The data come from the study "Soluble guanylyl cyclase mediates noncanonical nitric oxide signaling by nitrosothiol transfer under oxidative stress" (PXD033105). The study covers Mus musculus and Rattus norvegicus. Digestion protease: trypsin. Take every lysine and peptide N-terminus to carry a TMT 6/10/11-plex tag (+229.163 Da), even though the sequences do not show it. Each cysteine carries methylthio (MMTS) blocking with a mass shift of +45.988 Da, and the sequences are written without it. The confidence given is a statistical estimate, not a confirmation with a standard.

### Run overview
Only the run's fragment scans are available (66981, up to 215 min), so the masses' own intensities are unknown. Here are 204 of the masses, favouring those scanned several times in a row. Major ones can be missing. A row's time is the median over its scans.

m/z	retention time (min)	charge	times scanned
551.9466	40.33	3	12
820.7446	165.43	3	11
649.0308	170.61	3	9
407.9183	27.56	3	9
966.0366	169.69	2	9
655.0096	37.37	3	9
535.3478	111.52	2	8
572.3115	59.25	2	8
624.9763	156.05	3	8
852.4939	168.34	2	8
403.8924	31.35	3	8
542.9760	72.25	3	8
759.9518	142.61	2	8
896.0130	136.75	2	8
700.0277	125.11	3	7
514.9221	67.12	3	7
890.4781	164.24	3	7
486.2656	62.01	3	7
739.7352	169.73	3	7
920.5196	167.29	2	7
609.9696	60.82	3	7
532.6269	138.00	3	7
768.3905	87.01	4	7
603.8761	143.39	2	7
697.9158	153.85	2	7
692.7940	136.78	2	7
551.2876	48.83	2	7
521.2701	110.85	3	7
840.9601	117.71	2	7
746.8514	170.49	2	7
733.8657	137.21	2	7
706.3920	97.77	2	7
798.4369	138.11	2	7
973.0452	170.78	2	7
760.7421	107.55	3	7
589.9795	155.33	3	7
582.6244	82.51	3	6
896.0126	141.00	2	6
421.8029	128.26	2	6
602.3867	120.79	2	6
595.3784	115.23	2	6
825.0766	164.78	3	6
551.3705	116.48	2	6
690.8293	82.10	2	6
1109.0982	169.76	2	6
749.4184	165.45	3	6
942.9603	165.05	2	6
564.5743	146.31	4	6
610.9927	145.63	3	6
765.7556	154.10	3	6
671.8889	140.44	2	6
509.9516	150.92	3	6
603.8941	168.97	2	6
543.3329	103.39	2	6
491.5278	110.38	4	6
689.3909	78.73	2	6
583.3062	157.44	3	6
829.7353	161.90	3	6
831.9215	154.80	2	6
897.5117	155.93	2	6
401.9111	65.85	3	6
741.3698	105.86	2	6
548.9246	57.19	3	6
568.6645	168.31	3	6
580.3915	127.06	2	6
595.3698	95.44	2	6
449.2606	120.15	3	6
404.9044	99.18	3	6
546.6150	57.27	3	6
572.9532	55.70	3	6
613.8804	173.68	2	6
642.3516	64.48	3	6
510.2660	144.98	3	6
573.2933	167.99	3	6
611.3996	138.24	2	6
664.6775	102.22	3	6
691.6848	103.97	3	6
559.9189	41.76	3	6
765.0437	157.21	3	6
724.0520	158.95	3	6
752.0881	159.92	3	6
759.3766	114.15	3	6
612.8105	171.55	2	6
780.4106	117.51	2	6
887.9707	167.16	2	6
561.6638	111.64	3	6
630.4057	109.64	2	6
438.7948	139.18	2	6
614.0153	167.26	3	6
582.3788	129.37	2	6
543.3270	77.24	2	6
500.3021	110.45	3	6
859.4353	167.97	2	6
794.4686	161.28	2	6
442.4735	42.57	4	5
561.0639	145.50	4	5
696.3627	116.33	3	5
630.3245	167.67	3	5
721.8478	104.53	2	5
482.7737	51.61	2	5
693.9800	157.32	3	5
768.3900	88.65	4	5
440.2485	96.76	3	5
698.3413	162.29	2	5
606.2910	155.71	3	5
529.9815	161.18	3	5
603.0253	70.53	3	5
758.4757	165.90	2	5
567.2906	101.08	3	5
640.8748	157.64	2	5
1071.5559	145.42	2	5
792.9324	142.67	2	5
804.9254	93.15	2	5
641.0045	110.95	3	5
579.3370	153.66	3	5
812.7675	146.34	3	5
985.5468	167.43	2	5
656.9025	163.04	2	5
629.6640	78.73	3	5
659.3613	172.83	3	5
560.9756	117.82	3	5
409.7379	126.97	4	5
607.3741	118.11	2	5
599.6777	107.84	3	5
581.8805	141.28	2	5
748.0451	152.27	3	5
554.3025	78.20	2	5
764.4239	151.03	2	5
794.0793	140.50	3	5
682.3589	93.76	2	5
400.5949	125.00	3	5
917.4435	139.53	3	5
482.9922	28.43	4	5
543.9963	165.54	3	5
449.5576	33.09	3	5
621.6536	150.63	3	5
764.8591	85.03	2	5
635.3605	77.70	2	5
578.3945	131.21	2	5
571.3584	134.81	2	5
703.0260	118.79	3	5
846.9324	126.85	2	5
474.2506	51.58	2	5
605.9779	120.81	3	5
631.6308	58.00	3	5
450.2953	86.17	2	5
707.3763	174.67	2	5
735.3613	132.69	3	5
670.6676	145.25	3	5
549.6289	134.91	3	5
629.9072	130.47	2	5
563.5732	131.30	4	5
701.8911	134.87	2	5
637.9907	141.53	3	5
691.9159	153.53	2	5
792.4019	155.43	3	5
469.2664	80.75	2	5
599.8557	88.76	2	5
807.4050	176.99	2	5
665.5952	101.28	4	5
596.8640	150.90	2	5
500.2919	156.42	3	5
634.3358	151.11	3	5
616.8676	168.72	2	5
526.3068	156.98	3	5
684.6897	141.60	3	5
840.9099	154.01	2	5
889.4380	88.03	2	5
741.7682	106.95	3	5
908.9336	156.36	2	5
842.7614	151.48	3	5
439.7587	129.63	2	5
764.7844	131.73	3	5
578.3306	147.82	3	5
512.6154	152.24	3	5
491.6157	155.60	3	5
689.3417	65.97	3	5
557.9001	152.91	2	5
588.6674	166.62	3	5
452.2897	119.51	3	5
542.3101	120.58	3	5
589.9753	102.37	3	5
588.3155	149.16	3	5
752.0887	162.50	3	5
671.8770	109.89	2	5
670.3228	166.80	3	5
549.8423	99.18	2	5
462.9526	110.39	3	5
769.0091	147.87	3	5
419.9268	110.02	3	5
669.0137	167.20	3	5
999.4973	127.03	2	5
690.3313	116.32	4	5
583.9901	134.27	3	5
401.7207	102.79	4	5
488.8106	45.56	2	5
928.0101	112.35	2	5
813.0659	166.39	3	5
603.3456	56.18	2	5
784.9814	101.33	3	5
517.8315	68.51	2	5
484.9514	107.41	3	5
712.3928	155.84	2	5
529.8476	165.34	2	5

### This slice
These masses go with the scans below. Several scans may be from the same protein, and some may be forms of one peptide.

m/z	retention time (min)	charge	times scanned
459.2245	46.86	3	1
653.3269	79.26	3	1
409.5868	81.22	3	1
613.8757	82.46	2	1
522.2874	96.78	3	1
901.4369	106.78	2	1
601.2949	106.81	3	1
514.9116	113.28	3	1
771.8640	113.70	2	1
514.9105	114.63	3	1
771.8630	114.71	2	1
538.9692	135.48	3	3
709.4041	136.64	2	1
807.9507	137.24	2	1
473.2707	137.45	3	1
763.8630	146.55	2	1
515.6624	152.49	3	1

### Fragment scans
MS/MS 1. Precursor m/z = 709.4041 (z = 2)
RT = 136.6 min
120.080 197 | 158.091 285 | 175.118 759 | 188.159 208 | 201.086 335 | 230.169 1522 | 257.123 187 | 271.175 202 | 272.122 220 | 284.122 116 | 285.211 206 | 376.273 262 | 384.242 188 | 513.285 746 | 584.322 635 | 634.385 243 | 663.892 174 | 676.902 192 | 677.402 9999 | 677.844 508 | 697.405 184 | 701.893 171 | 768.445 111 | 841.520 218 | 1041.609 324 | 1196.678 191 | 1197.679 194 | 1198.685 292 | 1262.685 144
Leading candidate: M(ox)AEAIAQGLIR (fairly high, 90%)
Protein: Pyrroline-5-carboxylate reductase 3 (Pycr3, A0A8I5Y6S6, Rattus norvegicus)
Interpreted peaks: 175.118 y1 +R, 841.520 y8, 1041.609 y10 +AE, 158.091 y1-NH3, 271.175 y2-NH3, 384.242 b2-CH4SO, 513.285 b3-CH4SO, 584.322 b4-CH4SO, 697.405 b5-CH4SO, 768.445 b6-CH4SO, 677.402 parent-CH4SO 2+, 230.169 tag ion

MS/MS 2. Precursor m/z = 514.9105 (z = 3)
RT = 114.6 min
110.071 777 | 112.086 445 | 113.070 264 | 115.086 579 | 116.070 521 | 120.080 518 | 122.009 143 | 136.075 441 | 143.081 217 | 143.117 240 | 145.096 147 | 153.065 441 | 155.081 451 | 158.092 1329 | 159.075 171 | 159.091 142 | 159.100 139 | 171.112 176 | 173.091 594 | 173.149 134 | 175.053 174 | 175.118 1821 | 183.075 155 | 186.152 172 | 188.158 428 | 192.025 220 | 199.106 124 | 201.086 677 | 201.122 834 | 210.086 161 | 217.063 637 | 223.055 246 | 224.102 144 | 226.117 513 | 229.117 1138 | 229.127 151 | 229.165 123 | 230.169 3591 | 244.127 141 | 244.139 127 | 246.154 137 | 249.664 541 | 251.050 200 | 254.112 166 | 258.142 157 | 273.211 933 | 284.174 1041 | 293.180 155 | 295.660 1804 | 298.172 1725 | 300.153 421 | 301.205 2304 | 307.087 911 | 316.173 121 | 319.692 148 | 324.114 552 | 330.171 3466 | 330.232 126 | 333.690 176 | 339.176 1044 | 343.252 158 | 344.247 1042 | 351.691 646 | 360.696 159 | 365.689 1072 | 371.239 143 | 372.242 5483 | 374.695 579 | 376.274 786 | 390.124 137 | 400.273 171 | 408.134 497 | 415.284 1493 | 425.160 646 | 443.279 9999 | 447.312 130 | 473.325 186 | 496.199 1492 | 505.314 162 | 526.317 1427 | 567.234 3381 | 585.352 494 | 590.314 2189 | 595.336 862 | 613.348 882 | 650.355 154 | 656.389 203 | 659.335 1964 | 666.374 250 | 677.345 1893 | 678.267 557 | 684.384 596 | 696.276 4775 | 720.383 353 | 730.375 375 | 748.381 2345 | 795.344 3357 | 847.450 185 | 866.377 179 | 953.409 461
Leading candidate: AAAM(ox)SAVEAATCR (high, 99%)
Protein: Pyrroline-5-carboxylate reductase 3 (Pycr3, A0A8I5Y6S6, Rattus norvegicus)
Interpreted peaks: 175.118 y1 +R, 324.114 y2 +C, 425.160 y3 +T, 496.199 y4 +A, 567.234 y5 +A, 696.276 y6 +E, 795.344 y7 +V, 866.377 y8 +A, 953.409 y9 +S, 301.205 b1 +A, 372.242 b2 +A, 443.279 b3 +A, 590.314 b4 +M(ox), 677.345 b5 +S, 748.381 b6 +A, 847.450 b7 +V, 158.092 y1-NH3, 307.087 y2-NH3, 408.134 y3-NH3, 678.267 y6-H2O, 526.317 b4-CH4SO, 613.348 b5-CH4SO, 659.335 b5-H2O, 684.384 b6-CH4SO, 730.375 b6-H2O, 273.211 a1, 344.247 a2, 415.284 a3, 720.383 a6, 115.086 int AA-CO, 143.081 int AA, 143.117 int AV-CO, 145.096 int AT-CO, 155.081 int AT-H2O, 159.075 int SA, 171.112 int AV, 173.091 int AT, 183.075 int EA-H2O, 201.086 int EA, 201.122 int VE-CO, 223.055 int TC-CO, 226.117 int AAT-H2O, 229.117 int VE, 244.127 int AAT, 251.050 int TC, 258.142 int SAV, 300.153 int AVE, 112.086 imm(R-NH3), 230.169 tag ion

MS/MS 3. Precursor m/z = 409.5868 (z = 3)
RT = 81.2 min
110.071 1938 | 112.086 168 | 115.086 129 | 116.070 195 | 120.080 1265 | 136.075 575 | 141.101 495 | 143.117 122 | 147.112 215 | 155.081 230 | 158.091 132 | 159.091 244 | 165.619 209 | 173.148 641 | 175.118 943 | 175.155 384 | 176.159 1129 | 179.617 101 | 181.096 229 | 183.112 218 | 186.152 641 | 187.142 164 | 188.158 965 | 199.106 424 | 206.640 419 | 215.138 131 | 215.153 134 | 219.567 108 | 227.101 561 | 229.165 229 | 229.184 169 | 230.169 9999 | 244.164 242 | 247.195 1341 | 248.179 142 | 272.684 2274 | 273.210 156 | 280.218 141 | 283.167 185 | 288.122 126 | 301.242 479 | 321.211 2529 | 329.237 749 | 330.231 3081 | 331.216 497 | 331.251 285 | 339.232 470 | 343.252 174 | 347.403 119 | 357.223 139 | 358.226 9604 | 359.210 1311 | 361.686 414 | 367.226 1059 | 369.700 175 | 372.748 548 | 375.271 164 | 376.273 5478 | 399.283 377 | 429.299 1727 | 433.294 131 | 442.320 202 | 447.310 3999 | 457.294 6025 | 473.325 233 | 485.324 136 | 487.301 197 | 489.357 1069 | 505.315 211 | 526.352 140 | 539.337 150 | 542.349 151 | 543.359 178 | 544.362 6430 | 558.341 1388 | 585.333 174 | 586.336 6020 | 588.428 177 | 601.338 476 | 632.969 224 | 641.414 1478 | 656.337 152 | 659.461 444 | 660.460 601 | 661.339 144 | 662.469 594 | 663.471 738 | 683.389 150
Leading candidate: QVEPPAK (high, 98%)
Protein: Pyrroline-5-carboxylate reductase 3 (Pycr3, A0A8I5Y6S6, Rattus norvegicus)
Interpreted peaks: 376.273 y1 +K, 447.310 y2 +A, 544.362 y3 +P, 272.684 y3 2+, 641.414 y4 +P, 321.211 y4 2+, 358.226 b1 +Q, 457.294 b2 +V, 586.336 b3 +E, 683.389 b4 +P, 526.352 y3-H2O, 330.231 a1, 429.299 a2, 558.341 a3, 199.106 int EP-CO, 227.101 int EP, 230.169 tag ion

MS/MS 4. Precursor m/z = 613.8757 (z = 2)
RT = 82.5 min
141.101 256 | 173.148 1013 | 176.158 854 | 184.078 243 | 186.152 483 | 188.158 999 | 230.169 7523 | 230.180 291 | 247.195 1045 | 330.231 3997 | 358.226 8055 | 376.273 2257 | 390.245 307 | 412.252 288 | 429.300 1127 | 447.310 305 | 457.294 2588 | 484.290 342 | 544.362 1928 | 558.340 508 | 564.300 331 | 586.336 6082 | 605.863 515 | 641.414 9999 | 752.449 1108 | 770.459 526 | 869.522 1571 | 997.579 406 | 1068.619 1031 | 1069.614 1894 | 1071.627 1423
The same neutral mass as scan 3, at another charge. The peaks in common include scan 3's b1, b2, b3, y1, y2, y3 and y4.
Leading candidate: QVEPPAK (high, 99%)
Protein: Pyrroline-5-carboxylate reductase 3 (Pycr3, A0A8I5Y6S6, Rattus norvegicus)
Interpreted peaks: 376.273 y1 +K, 447.310 y2 +A, 544.362 y3 +P, 641.414 y4 +P, 770.459 y5 +E, 869.522 y6 +V, 358.226 b1 +Q, 457.294 b2 +V, 586.336 b3 +E, 752.449 y5-H2O, 330.231 a1, 429.300 a2, 558.340 a3, 230.169 tag ion

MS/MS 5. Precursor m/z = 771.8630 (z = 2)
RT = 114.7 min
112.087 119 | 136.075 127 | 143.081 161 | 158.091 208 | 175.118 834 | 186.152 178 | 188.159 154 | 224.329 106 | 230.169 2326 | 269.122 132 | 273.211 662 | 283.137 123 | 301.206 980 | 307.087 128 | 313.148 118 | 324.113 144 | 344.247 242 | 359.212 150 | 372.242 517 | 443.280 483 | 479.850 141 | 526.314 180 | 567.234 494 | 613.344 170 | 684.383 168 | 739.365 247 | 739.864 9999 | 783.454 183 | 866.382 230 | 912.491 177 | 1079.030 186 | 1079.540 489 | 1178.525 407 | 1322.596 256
Same neutral mass as scan 2, at another charge and at about the same time. The peaks in common include scan 2's b1, b2, b3, y1, y2, y5 and y8.
Leading candidate: AAAM(ox)SAVEAATCR (high, 99%)
Protein: Pyrroline-5-carboxylate reductase 3 (Pycr3, A0A8I5Y6S6, Rattus norvegicus)
Interpreted peaks: 175.118 y1 +R, 324.113 y2 +C, 567.234 y5 +AAT, 866.382 y8 +AVE, 301.206 b1 +A, 372.242 b2 +A, 443.280 b3 +A, 158.091 y1-NH3, 307.087 y2-NH3, 1178.525 y12-CH4SO, 526.314 b4-CH4SO, 613.344 b5-CH4SO, 684.383 b6-CH4SO, 783.454 b7-CH4SO, 912.491 b8-CH4SO, 273.211 a1, 344.247 a2, 739.864 parent-CH4SO 2+, 112.087 imm(R-NH3), 230.169 tag ion

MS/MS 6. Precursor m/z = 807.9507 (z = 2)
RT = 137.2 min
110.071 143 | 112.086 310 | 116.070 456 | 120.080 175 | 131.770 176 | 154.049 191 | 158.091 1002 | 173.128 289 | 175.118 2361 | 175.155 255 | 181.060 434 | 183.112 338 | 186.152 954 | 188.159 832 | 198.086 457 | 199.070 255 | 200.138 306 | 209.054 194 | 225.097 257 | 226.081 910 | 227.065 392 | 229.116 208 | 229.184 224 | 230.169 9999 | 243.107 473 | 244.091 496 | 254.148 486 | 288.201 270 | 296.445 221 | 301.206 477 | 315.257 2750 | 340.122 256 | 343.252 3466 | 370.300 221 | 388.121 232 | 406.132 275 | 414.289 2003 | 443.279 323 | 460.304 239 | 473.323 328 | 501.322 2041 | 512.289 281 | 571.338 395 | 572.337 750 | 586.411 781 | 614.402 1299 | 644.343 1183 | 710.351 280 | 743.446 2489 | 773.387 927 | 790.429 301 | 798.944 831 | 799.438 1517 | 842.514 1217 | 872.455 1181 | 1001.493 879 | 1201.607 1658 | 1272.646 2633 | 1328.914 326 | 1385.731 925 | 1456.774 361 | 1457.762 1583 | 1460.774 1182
Leading candidate: IASLEVENQNLR (high, 99%)
Protein: Pyrroline-5-carboxylate reductase 3 (Pycr3, A0A8I5Y6S6, Rattus norvegicus)
Interpreted peaks: 175.118 y1 +R, 288.201 y2 +L, 644.343 y5 +NQN, 773.387 y6 +E, 872.455 y7 +V, 1001.493 y8 +E, 1201.607 y10 +SL, 1272.646 y11 +A, 343.252 b1 +I, 414.289 b2 +A, 501.322 b3 +S, 614.402 b4 +L, 743.446 b5 +E, 842.514 b6 +V, 158.091 y1-NH3, 512.289 y4-H2O, 315.257 a1, 473.323 a3, 586.411 a4, 798.944 parent-H2O 2+, 799.438 parent-NH3 2+, 226.081 int EN-H2O, 229.116 int EV, 243.107 int NQ, 244.091 int EN, 112.086 imm(R-NH3), 230.169 tag ion

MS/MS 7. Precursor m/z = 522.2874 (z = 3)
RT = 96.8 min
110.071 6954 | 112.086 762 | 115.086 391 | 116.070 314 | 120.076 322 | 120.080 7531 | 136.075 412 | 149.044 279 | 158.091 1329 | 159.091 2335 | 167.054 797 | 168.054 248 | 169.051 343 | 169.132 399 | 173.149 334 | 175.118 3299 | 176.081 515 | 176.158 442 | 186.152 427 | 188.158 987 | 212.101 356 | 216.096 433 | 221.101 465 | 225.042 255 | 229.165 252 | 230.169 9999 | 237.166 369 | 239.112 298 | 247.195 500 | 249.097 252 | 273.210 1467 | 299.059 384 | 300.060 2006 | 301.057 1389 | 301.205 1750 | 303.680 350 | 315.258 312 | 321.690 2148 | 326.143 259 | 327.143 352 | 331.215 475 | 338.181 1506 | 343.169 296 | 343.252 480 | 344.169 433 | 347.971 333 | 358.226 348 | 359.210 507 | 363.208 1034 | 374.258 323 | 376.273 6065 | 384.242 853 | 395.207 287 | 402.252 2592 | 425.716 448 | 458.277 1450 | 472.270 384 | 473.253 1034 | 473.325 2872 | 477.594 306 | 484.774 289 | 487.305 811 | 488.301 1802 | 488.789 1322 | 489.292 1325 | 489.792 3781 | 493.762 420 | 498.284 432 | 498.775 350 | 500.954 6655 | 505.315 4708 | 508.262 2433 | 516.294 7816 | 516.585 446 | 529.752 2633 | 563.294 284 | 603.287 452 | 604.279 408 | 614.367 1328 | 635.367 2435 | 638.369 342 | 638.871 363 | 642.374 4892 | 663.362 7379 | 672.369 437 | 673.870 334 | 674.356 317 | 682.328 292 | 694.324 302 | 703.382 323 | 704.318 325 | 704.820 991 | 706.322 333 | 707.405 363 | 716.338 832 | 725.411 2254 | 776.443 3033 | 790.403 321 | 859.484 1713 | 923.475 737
Leading candidate: ATNFLM(ox)HEK (high, 99%)
Protein: Pyrroline-5-carboxylate reductase 3 (Pycr3, A0A8I5Y6S6, Rattus norvegicus)
Interpreted peaks: 376.273 y1 +K, 505.315 y2 +E, 642.374 y3 +H, 321.690 y3 2+, 395.207 y4 2+ +M(ox), 301.205 b1 +A, 402.252 b2 +T, 516.294 b3 +N, 663.362 b4 +F, 776.443 b5 +L, 923.475 b6 +M(ox), 487.305 y2-H2O, 725.411 y4-CH4SO, 363.208 y4-CH4SO 2+, 384.242 b2-H2O, 498.284 b3-H2O, 859.484 b6-CH4SO, 273.210 a1, 374.258 a2, 488.301 a3, 635.367 a4, 500.954 parent-CH4SO 3+, 216.096 int TN, 110.071 imm(H), 120.080 imm(F), 230.169 tag ion

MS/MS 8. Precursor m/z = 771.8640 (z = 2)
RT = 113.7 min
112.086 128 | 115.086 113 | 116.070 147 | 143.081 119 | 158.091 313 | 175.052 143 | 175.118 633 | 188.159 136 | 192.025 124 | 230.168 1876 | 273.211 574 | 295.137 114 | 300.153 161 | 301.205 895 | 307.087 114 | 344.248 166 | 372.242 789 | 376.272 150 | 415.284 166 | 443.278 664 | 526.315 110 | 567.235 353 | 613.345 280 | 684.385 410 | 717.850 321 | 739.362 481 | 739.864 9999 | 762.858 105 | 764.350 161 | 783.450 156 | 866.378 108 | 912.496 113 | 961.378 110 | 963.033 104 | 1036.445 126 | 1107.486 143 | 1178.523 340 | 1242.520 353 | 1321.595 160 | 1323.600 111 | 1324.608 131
Same precursor as scan 5. Recurring here: that scan's b1, b2, b3, y1, y5 and y8.
Leading candidate: AAAM(ox)SAVEAATCR (high, 99%)
Protein: Pyrroline-5-carboxylate reductase 3 (Pycr3, A0A8I5Y6S6, Rattus norvegicus)
Interpreted peaks: 175.118 y1 +R, 567.235 y5, 866.378 y8 +AVE, 1242.520 y12, 301.205 b1 +A, 372.242 b2 +A, 443.278 b3 +A, 158.091 y1-NH3, 307.087 y2-NH3, 1036.445 y10-CH4SO, 1107.486 y11-CH4SO, 1178.523 y12-CH4SO, 526.315 b4-CH4SO, 613.345 b5-CH4SO, 684.385 b6-CH4SO, 783.450 b7-CH4SO, 912.496 b8-CH4SO, 273.211 a1, 344.248 a2, 415.284 a3, 739.864 parent-CH4SO 2+, 762.858 parent-H2O 2+, 300.153 int AVE, 112.086 imm(R-NH3), 230.168 tag ion

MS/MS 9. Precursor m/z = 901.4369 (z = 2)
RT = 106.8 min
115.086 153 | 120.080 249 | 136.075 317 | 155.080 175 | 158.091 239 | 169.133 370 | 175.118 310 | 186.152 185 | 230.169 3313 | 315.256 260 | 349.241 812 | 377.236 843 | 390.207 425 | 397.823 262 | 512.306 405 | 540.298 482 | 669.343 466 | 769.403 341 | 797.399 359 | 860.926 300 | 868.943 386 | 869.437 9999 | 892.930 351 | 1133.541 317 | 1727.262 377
Leading candidate: FYEQM(ox)NGPVTAGSR (fairly high, 85%)
Protein: Pyrroline-5-carboxylate reductase 3 (Pycr3, A0A8I5Y6S6, Rattus norvegicus)
Interpreted peaks: 175.118 y1 +R, 390.207 y4 +AGS, 377.236 b1 +F, 540.298 b2 +Y, 669.343 b3 +E, 797.399 b4 +Q, 158.091 y1-NH3, 349.241 a1, 512.306 a2, 769.403 a4, 869.437 parent-CH4SO 2+, 892.930 parent-NH3 2+, 120.080 imm(F), 136.075 imm(Y), 230.169 tag ion

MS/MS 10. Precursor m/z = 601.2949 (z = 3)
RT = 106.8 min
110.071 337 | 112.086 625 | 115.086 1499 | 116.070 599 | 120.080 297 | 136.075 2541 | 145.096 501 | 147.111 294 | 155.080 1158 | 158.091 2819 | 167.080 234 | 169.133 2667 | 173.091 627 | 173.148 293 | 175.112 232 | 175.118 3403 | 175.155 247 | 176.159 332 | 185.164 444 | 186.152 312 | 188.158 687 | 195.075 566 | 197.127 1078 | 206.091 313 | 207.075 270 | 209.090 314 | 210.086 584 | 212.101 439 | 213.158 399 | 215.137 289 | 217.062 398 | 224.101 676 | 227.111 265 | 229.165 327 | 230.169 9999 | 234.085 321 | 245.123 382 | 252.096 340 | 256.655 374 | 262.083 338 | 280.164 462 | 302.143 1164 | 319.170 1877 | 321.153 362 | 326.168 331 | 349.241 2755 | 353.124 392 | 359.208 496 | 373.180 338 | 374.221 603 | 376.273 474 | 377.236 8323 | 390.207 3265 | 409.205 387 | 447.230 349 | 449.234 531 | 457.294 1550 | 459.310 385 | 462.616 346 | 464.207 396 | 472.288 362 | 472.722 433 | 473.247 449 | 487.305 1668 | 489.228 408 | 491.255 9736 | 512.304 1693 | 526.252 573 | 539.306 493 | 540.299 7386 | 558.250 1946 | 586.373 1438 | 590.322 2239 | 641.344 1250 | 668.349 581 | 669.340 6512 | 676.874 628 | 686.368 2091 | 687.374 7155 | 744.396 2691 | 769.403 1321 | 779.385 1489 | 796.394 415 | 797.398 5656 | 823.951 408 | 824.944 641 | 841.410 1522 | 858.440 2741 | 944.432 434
The same neutral mass as scan 9, in a different charge state and at about the same time. Shared peaks include scan 9's b1, b2, b3, b4, y1 and y4.
Leading candidate: FYEQM(ox)NGPVTAGSR (high, 99%)
Protein: Pyrroline-5-carboxylate reductase 3 (Pycr3, A0A8I5Y6S6, Rattus norvegicus)
Interpreted peaks: 175.118 y1 +R, 319.170 y3 +GS, 390.207 y4 +A, 491.255 y5 +T, 590.322 y6 +V, 687.374 y7 +P, 744.396 y8 +G, 858.440 y9 +N, 377.236 b1 +F, 540.299 b2 +Y, 669.340 b3 +E, 797.398 b4 +Q, 944.432 b5 +M(ox), 158.091 y1-NH3, 245.123 y2-NH3, 302.143 y3-NH3, 373.180 y4-NH3, 473.247 y5-H2O, 841.410 y9-NH3, 779.385 b4-H2O, 349.241 a1, 512.304 a2, 641.344 a3, 769.403 a4, 145.096 int TA-CO, 155.080 int GP, 169.133 int PV-CO, 173.091 int TA, 197.127 int PV, 262.083 int M(ox)N, 112.086 imm(R-NH3), 120.080 imm(F), 136.075 imm(Y), 230.169 tag ion

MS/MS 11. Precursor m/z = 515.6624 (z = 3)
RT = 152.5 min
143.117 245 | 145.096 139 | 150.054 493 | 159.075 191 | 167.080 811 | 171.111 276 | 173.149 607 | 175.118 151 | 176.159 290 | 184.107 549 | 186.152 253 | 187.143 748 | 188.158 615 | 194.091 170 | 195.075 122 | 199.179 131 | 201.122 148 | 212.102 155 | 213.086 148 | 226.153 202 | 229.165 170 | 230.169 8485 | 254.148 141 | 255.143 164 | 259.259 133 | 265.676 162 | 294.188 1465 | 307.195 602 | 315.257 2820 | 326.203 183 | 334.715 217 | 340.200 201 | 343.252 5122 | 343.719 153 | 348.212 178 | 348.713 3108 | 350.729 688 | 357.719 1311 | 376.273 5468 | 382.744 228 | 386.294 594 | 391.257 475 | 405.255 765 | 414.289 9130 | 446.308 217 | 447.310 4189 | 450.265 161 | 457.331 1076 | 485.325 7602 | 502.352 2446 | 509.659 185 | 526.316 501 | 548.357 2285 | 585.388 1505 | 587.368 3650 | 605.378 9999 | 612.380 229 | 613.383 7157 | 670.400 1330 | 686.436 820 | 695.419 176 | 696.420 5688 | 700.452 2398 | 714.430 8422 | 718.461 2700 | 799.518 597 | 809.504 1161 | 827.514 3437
Leading candidate: IAAQTLLGTAK (high, 99%)
Protein: Pyrroline-5-carboxylate reductase 3 (Pycr3, A0A8I5Y6S6, Rattus norvegicus)
Interpreted peaks: 376.273 y1 +K, 447.310 y2 +A, 548.357 y3 +T, 605.378 y4 +G, 718.461 y5 +L, 343.252 b1 +I, 414.289 b2 +A, 485.325 b3 +A, 613.383 b4 +Q, 714.430 b5 +T, 827.514 b6 +L, 265.676 y3-H2O 2+, 587.368 y4-H2O, 294.188 y4-H2O 2+, 700.452 y5-H2O, 350.729 y5-H2O 2+, 696.420 b5-H2O, 809.504 b6-H2O, 315.257 a1, 386.294 a2, 457.331 a3, 585.388 a4, 686.436 a5, 799.518 a6, 509.659 parent-H2O 3+, 143.117 int LG-CO, 159.075 int GT, 171.111 int LG, 230.169 tag ion

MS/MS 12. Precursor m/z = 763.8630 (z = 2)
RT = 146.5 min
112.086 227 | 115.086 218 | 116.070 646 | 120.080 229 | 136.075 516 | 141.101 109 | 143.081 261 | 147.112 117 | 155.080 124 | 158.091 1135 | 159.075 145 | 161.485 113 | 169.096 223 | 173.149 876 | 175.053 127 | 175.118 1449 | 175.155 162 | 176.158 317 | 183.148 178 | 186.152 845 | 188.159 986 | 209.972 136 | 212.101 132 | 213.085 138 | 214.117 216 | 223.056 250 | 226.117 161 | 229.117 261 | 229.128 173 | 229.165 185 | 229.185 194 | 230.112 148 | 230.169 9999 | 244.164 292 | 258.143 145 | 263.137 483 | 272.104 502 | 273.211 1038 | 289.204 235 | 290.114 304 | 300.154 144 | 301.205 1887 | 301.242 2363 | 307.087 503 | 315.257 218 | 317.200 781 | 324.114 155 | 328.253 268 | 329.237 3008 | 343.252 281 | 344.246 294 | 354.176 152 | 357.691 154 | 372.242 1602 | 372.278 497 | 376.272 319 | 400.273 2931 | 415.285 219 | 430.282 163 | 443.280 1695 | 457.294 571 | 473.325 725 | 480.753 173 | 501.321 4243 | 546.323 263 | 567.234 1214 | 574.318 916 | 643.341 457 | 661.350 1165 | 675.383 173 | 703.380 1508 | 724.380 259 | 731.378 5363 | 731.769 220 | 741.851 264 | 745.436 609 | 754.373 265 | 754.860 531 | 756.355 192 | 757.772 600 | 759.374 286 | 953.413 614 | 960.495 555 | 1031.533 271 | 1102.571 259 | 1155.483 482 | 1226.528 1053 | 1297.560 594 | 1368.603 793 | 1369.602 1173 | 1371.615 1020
Against scan 2, the neutral mass is about 16.00 Da lighter. The peaks in common include that scan's b1, b2, b3, y1, y2, y5 and y9. Shifted by that mass: that scan's b4 to 574.318, b5 to 661.350.
Leading candidate: AAAMSAVEAATCR (high, 99%)
Protein: Pyrroline-5-carboxylate reductase 3 (Pycr3, A0A8I5Y6S6, Rattus norvegicus)
Interpreted peaks: 175.118 y1 +R, 324.114 y2 +C, 567.234 y5 +AAT, 953.413 y9, 1155.483 y11 +AM, 1226.528 y12 +A, 301.205 b1 +A, 372.242 b2 +A, 443.280 b3 +A, 574.318 b4 +M, 661.350 b5 +S, 960.495 b8 +AVE, 1031.533 b9 +A, 1102.571 b10 +A, 158.091 y1-NH3, 307.087 y2-NH3, 643.341 b5-H2O, 273.211 a1, 344.246 a2, 415.285 a3, 546.323 a4, 754.860 parent-H2O 2+, 258.143 int SAV, 272.104 int AMS-H2O, 290.114 int AMS, 300.154 int AVE, 112.086 imm(R-NH3), 230.169 tag ion

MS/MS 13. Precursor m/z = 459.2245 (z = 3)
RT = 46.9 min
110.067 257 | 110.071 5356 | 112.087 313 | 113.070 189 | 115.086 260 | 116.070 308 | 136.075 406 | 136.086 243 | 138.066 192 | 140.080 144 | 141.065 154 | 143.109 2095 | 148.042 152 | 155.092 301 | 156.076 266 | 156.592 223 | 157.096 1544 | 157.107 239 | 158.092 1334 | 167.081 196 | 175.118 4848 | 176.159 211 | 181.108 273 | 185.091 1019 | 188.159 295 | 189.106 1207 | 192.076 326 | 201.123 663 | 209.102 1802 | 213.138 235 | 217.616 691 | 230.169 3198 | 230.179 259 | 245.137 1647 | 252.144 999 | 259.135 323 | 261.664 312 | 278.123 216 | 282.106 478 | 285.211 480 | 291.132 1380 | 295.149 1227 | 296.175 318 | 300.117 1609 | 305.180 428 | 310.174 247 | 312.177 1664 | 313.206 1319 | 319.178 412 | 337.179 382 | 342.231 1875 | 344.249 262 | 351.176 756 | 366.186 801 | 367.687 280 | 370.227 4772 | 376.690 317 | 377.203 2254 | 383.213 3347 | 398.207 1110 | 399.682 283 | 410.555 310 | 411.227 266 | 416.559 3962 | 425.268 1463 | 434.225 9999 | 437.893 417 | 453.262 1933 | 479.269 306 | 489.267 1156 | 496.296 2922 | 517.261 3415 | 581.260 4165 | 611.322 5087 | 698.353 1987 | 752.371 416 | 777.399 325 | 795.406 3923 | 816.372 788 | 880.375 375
Leading candidate: M(ox)GM(ox)PSDLAHR (high, 99%)
Protein: Pyrroline-5-carboxylate reductase 3 (Pycr3, A0A8I5Y6S6, Rattus norvegicus)
Interpreted peaks: 175.118 y1 +R, 312.177 y2 +H, 156.592 y2 2+, 383.213 y3 +A, 496.296 y4 +L, 611.322 y5 +D, 698.353 y6 +S, 795.406 y7 +P, 398.207 y7 2+, 377.203 b1 +M(ox), 434.225 b2 +G, 581.260 b3 +M(ox), 880.375 b6 +PSD, 157.107 y1-H2O, 158.092 y1-NH3, 295.149 y2-NH3, 366.186 y3-NH3, 479.269 y4-NH3, 777.399 y7-H2O, 370.227 b2-CH4SO, 517.261 b3-CH4SO, 816.372 b6-CH4SO, 437.893 parent-CH4SO 3+, 157.096 int PS-CO, 167.081 int PS-H2O, 181.108 int AH-CO, 185.091 int PS, 209.102 int AH, 282.106 int PSD-H2O, 300.117 int PSD, 110.071 imm(H), 112.087 imm(R-NH3), 230.169 tag ion

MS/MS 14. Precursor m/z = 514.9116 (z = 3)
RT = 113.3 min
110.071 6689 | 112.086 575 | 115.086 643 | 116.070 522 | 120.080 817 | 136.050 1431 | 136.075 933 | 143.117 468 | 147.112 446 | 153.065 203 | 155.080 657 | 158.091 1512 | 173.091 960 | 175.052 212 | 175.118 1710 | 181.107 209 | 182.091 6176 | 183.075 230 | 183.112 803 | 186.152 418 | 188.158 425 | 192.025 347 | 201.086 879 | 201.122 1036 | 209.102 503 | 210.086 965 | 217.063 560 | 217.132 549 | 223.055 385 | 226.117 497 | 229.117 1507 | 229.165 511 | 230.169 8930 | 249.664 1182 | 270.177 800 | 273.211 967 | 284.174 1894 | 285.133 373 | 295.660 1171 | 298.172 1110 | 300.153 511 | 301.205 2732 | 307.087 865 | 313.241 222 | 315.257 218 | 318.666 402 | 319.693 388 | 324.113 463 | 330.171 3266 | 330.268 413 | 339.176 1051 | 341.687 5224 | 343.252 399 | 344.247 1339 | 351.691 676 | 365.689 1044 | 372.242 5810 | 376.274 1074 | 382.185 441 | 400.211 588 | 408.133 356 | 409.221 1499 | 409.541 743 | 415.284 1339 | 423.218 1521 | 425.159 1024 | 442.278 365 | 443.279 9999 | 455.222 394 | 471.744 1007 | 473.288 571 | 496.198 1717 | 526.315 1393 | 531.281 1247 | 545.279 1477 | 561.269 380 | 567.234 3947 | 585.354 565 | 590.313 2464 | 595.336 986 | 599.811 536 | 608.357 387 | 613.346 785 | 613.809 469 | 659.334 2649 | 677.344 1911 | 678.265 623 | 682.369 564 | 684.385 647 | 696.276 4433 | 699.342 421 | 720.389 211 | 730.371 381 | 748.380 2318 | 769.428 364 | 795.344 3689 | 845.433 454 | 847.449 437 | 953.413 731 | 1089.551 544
The same neutral mass as scan 8, at another charge and at about the same time. Recurring here: scan 8's b1, b2, b3, y1 and y5.
Leading candidate: AAAM(ox)SAVEAATCR (high, 99%)
Protein: Pyrroline-5-carboxylate reductase 3 (Pycr3, A0A8I5Y6S6, Rattus norvegicus)
Interpreted peaks: 175.118 y1 +R, 324.113 y2 +C, 425.159 y3 +T, 496.198 y4 +A, 567.234 y5 +A, 696.276 y6 +E, 795.344 y7 +V, 953.413 y9 +SA, 301.205 b1 +A, 372.242 b2 +A, 443.279 b3 +A, 590.313 b4 +M(ox), 677.344 b5 +S, 748.380 b6 +A, 847.449 b7 +V, 158.091 y1-NH3, 307.087 y2-NH3, 408.133 y3-NH3, 678.265 y6-H2O, 526.315 b4-CH4SO, 613.346 b5-CH4SO, 659.334 b5-H2O, 684.385 b6-CH4SO, 730.371 b6-H2O, 273.211 a1, 344.247 a2, 415.284 a3, 720.389 a6, 155.080 int AT-H2O, 173.091 int AT, 183.075 int EA-H2O, 201.086 int EA, 201.122 int VE-CO, 229.117 int VE, 300.153 int AVE, 112.086 imm(R-NH3), 230.169 tag ion

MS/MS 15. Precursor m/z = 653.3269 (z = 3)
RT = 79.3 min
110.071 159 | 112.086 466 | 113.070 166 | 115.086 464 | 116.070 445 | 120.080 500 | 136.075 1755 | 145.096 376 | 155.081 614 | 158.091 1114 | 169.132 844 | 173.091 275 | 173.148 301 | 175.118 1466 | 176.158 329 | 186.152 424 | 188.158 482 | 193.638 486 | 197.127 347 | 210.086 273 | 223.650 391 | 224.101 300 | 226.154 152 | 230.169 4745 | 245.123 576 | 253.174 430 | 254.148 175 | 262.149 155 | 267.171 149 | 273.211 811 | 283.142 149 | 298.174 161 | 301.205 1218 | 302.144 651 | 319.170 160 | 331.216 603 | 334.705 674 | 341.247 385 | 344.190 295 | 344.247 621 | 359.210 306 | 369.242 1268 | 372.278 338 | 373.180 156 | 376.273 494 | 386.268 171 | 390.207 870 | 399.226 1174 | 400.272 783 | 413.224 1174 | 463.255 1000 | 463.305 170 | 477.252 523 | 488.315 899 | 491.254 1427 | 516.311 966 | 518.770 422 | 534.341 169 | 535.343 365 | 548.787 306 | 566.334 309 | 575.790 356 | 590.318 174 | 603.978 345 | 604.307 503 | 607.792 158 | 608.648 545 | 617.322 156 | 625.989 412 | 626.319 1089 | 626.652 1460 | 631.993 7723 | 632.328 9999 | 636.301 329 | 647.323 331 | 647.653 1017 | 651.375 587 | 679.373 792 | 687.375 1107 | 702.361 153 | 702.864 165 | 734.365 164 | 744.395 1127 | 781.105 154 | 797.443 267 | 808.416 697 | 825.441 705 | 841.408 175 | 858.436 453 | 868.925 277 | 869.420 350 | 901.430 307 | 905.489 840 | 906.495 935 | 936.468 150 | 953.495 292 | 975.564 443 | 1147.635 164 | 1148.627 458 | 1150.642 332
Against scan 10, this peptide measures about 156.10 Da heavier. The peaks in common include scan 10's y1, y3, y4, y5, y6, y7, y8 and y9. Moved by the same mass: scan 10's b3 to 825.441 (b4 here), b4 to 953.495 (b5 here).
Leading candidate: RFYEQM(ox)NGPVTAGSR (high, 99%)
Protein: Pyrroline-5-carboxylate reductase 3 (Pycr3, A0A8I5Y6S6, Rattus norvegicus)
Interpreted peaks: 175.118 y1 +R, 262.149 y2 +S, 319.170 y3 +G, 390.207 y4 +A, 491.254 y5 +T, 590.318 y6 +V, 687.375 y7 +P, 344.190 y7 2+, 744.395 y8 +G, 858.436 y9 +N, 386.268 b1 +R, 193.638 b1 2+, 267.171 b2 2+ +F, 825.441 b4 +YE, 413.224 b4 2+, 953.495 b5 +Q, 477.252 b5 2+, 607.792 b7 2+ +M(ox)N, 636.301 b8 2+ +G, 734.365 b10 2+ +PV, 158.091 y1-NH3, 245.123 y2-NH3, 302.144 y3-NH3, 373.180 y4-NH3, 841.408 y9-NH3, 516.311 b2-NH3, 679.373 b3-NH3, 808.416 b4-NH3, 936.468 b5-NH3, 797.443 a4, 631.993 parent-CH4SO 3+, 647.323 parent-H2O 3+, 647.653 parent-NH3 3+, 254.148 int GPV, 298.174 int PVT, 112.086 imm(R-NH3), 120.080 imm(F), 136.075 imm(Y), 230.169 tag ion, 632.328 parent-CH4SO 3+ iso1

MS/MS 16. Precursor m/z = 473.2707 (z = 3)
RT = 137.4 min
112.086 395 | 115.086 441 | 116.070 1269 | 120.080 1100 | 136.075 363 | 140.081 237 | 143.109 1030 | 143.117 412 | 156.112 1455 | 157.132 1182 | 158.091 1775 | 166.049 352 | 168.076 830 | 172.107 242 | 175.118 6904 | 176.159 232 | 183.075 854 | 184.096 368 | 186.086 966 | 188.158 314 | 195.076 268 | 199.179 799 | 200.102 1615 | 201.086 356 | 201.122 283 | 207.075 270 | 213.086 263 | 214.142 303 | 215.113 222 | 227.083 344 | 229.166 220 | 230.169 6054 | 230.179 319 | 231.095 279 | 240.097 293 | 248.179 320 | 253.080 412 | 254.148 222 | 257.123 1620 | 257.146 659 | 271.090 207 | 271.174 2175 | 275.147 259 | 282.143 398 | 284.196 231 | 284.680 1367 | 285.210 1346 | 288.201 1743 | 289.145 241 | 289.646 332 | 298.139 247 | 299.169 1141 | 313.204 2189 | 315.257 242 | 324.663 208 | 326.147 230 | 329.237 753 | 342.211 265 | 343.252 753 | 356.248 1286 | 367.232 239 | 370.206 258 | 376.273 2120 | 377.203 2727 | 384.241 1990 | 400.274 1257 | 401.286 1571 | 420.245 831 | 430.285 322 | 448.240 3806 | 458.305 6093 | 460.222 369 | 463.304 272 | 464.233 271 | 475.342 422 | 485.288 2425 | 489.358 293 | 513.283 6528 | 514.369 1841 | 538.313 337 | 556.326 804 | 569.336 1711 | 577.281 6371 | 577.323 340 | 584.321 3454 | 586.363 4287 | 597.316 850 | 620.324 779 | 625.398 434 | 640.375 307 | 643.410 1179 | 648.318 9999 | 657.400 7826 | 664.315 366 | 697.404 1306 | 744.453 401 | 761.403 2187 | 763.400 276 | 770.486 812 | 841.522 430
Leading candidate: M(ox)AEAIAQGLIR (high, 99%)
Protein: Pyrroline-5-carboxylate reductase 3 (Pycr3, A0A8I5Y6S6, Rattus norvegicus)
Interpreted peaks: 175.118 y1 +R, 288.201 y2 +I, 401.286 y3 +L, 458.305 y4 +G, 586.363 y5 +Q, 657.400 y6 +A, 770.486 y7 +I, 841.522 y8 +A, 377.203 b1 +M(ox), 448.240 b2 +A, 577.281 b3 +E, 648.318 b4 +A, 761.403 b5 +I, 158.091 y1-NH3, 271.174 y2-NH3, 569.336 y5-NH3, 640.375 y6-NH3, 384.241 b2-CH4SO, 513.283 b3-CH4SO, 584.321 b4-CH4SO, 697.404 b5-CH4SO, 420.245 a2, 620.324 a4, 172.107 int AQ-CO, 183.075 int AE-H2O, 186.086 int QG, 200.102 int AQ, 201.086 int AE, 257.123 int AQG, 284.196 int GLI, 299.169 int QGL, 370.206 int IAQG, 112.086 imm(R-NH3), 230.169 tag ion

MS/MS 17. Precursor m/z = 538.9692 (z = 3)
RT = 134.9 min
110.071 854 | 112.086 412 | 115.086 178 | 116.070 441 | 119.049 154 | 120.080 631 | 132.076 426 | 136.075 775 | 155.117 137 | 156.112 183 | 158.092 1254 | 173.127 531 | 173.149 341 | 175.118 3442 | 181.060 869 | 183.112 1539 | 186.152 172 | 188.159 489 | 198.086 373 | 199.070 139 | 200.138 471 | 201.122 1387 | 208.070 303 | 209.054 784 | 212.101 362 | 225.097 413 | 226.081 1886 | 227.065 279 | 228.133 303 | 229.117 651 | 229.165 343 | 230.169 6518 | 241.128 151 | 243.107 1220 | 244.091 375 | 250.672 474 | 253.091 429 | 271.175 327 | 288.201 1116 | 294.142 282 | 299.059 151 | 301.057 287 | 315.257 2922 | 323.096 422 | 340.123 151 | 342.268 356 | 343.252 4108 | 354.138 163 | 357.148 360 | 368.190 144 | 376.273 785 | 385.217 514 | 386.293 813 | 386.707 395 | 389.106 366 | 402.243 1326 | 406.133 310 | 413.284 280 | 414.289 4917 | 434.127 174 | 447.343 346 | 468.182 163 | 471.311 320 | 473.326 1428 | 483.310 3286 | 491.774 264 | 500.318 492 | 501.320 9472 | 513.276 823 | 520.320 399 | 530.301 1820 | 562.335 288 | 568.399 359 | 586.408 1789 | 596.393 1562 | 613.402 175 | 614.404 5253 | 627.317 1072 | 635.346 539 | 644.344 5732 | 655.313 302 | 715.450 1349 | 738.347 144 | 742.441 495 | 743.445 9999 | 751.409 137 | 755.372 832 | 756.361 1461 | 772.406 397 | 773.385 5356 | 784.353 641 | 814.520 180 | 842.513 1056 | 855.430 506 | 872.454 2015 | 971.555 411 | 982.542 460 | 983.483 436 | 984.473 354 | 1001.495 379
Same neutral mass as scan 6, in a different charge state, but 2 min earlier. Shared peaks include that scan's b5, b6, y1, y2, y5, y6, y7 and y8.
Leading candidate: IASLEVENQNLR (high, 99%)
Protein: Pyrroline-5-carboxylate reductase 3 (Pycr3, A0A8I5Y6S6, Rattus norvegicus)
Interpreted peaks: 175.118 y1 +R, 288.201 y2 +L, 402.243 y3 +N, 530.301 y4 +Q, 644.344 y5 +N, 773.385 y6 +E, 872.454 y7 +V, 1001.495 y8 +E, 343.252 b1 +I, 414.289 b2 +A, 501.320 b3 +S, 614.404 b4 +L, 743.445 b5 +E, 842.513 b6 +V, 971.555 b7 +E, 158.092 y1-NH3, 271.175 y2-NH3, 385.217 y3-NH3, 513.276 y4-NH3, 627.317 y5-NH3, 755.372 y6-H2O, 756.361 y6-NH3, 855.430 y7-NH3, 983.483 y8-H2O, 984.473 y8-NH3, 483.310 b3-H2O, 596.393 b4-H2O, 315.257 a1, 386.293 a2, 473.326 a3, 586.408 a4, 715.450 a5, 814.520 a6, 173.127 int SL-CO, 183.112 int SL-H2O, 200.138 int NL-CO, 201.122 int SL, 226.081 int EN-H2O, 228.133 int NL, 229.117 int EV, 243.107 int NQ, 244.091 int EN, 357.148 int NQN, 112.086 imm(R-NH3), 230.169 tag ion

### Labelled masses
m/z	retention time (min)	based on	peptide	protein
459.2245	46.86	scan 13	M(ox)GM(ox)PSDLAHR	Pycr3
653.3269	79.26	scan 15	RFYEQM(ox)NGPVTAGSR	Pycr3
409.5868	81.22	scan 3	QVEPPAK	Pycr3
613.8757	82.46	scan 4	QVEPPAK	Pycr3
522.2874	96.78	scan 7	ATNFLM(ox)HEK	Pycr3
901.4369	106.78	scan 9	FYEQM(ox)NGPVTAGSR	Pycr3
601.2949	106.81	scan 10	FYEQM(ox)NGPVTAGSR	Pycr3
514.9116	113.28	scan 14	AAAM(ox)SAVEAATCR	Pycr3
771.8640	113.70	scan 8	AAAM(ox)SAVEAATCR	Pycr3
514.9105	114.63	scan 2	AAAM(ox)SAVEAATCR	Pycr3
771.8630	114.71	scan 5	AAAM(ox)SAVEAATCR	Pycr3
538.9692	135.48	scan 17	IASLEVENQNLR	Pycr3
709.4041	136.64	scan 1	M(ox)AEAIAQGLIR	Pycr3
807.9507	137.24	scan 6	IASLEVENQNLR	Pycr3
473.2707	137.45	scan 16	M(ox)AEAIAQGLIR	Pycr3
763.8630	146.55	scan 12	AAAMSAVEAATCR	Pycr3
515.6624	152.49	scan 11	IAAQTLLGTAK	Pycr3

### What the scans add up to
- Scans 1, 2, 3, 4, 5, 6, 7, 8, 9, 10, 11, 12, 13, 14, 15, 16 and 17: 9 peptides of Pyrroline-5-carboxylate reductase 3 (Pycr3, A0A8I5Y6S6, Rattus norvegicus). These scans cover residues 19-29, 195-215, 252-264, 275-283, 297-311, 357-368 and 410-416 of its 554 residues.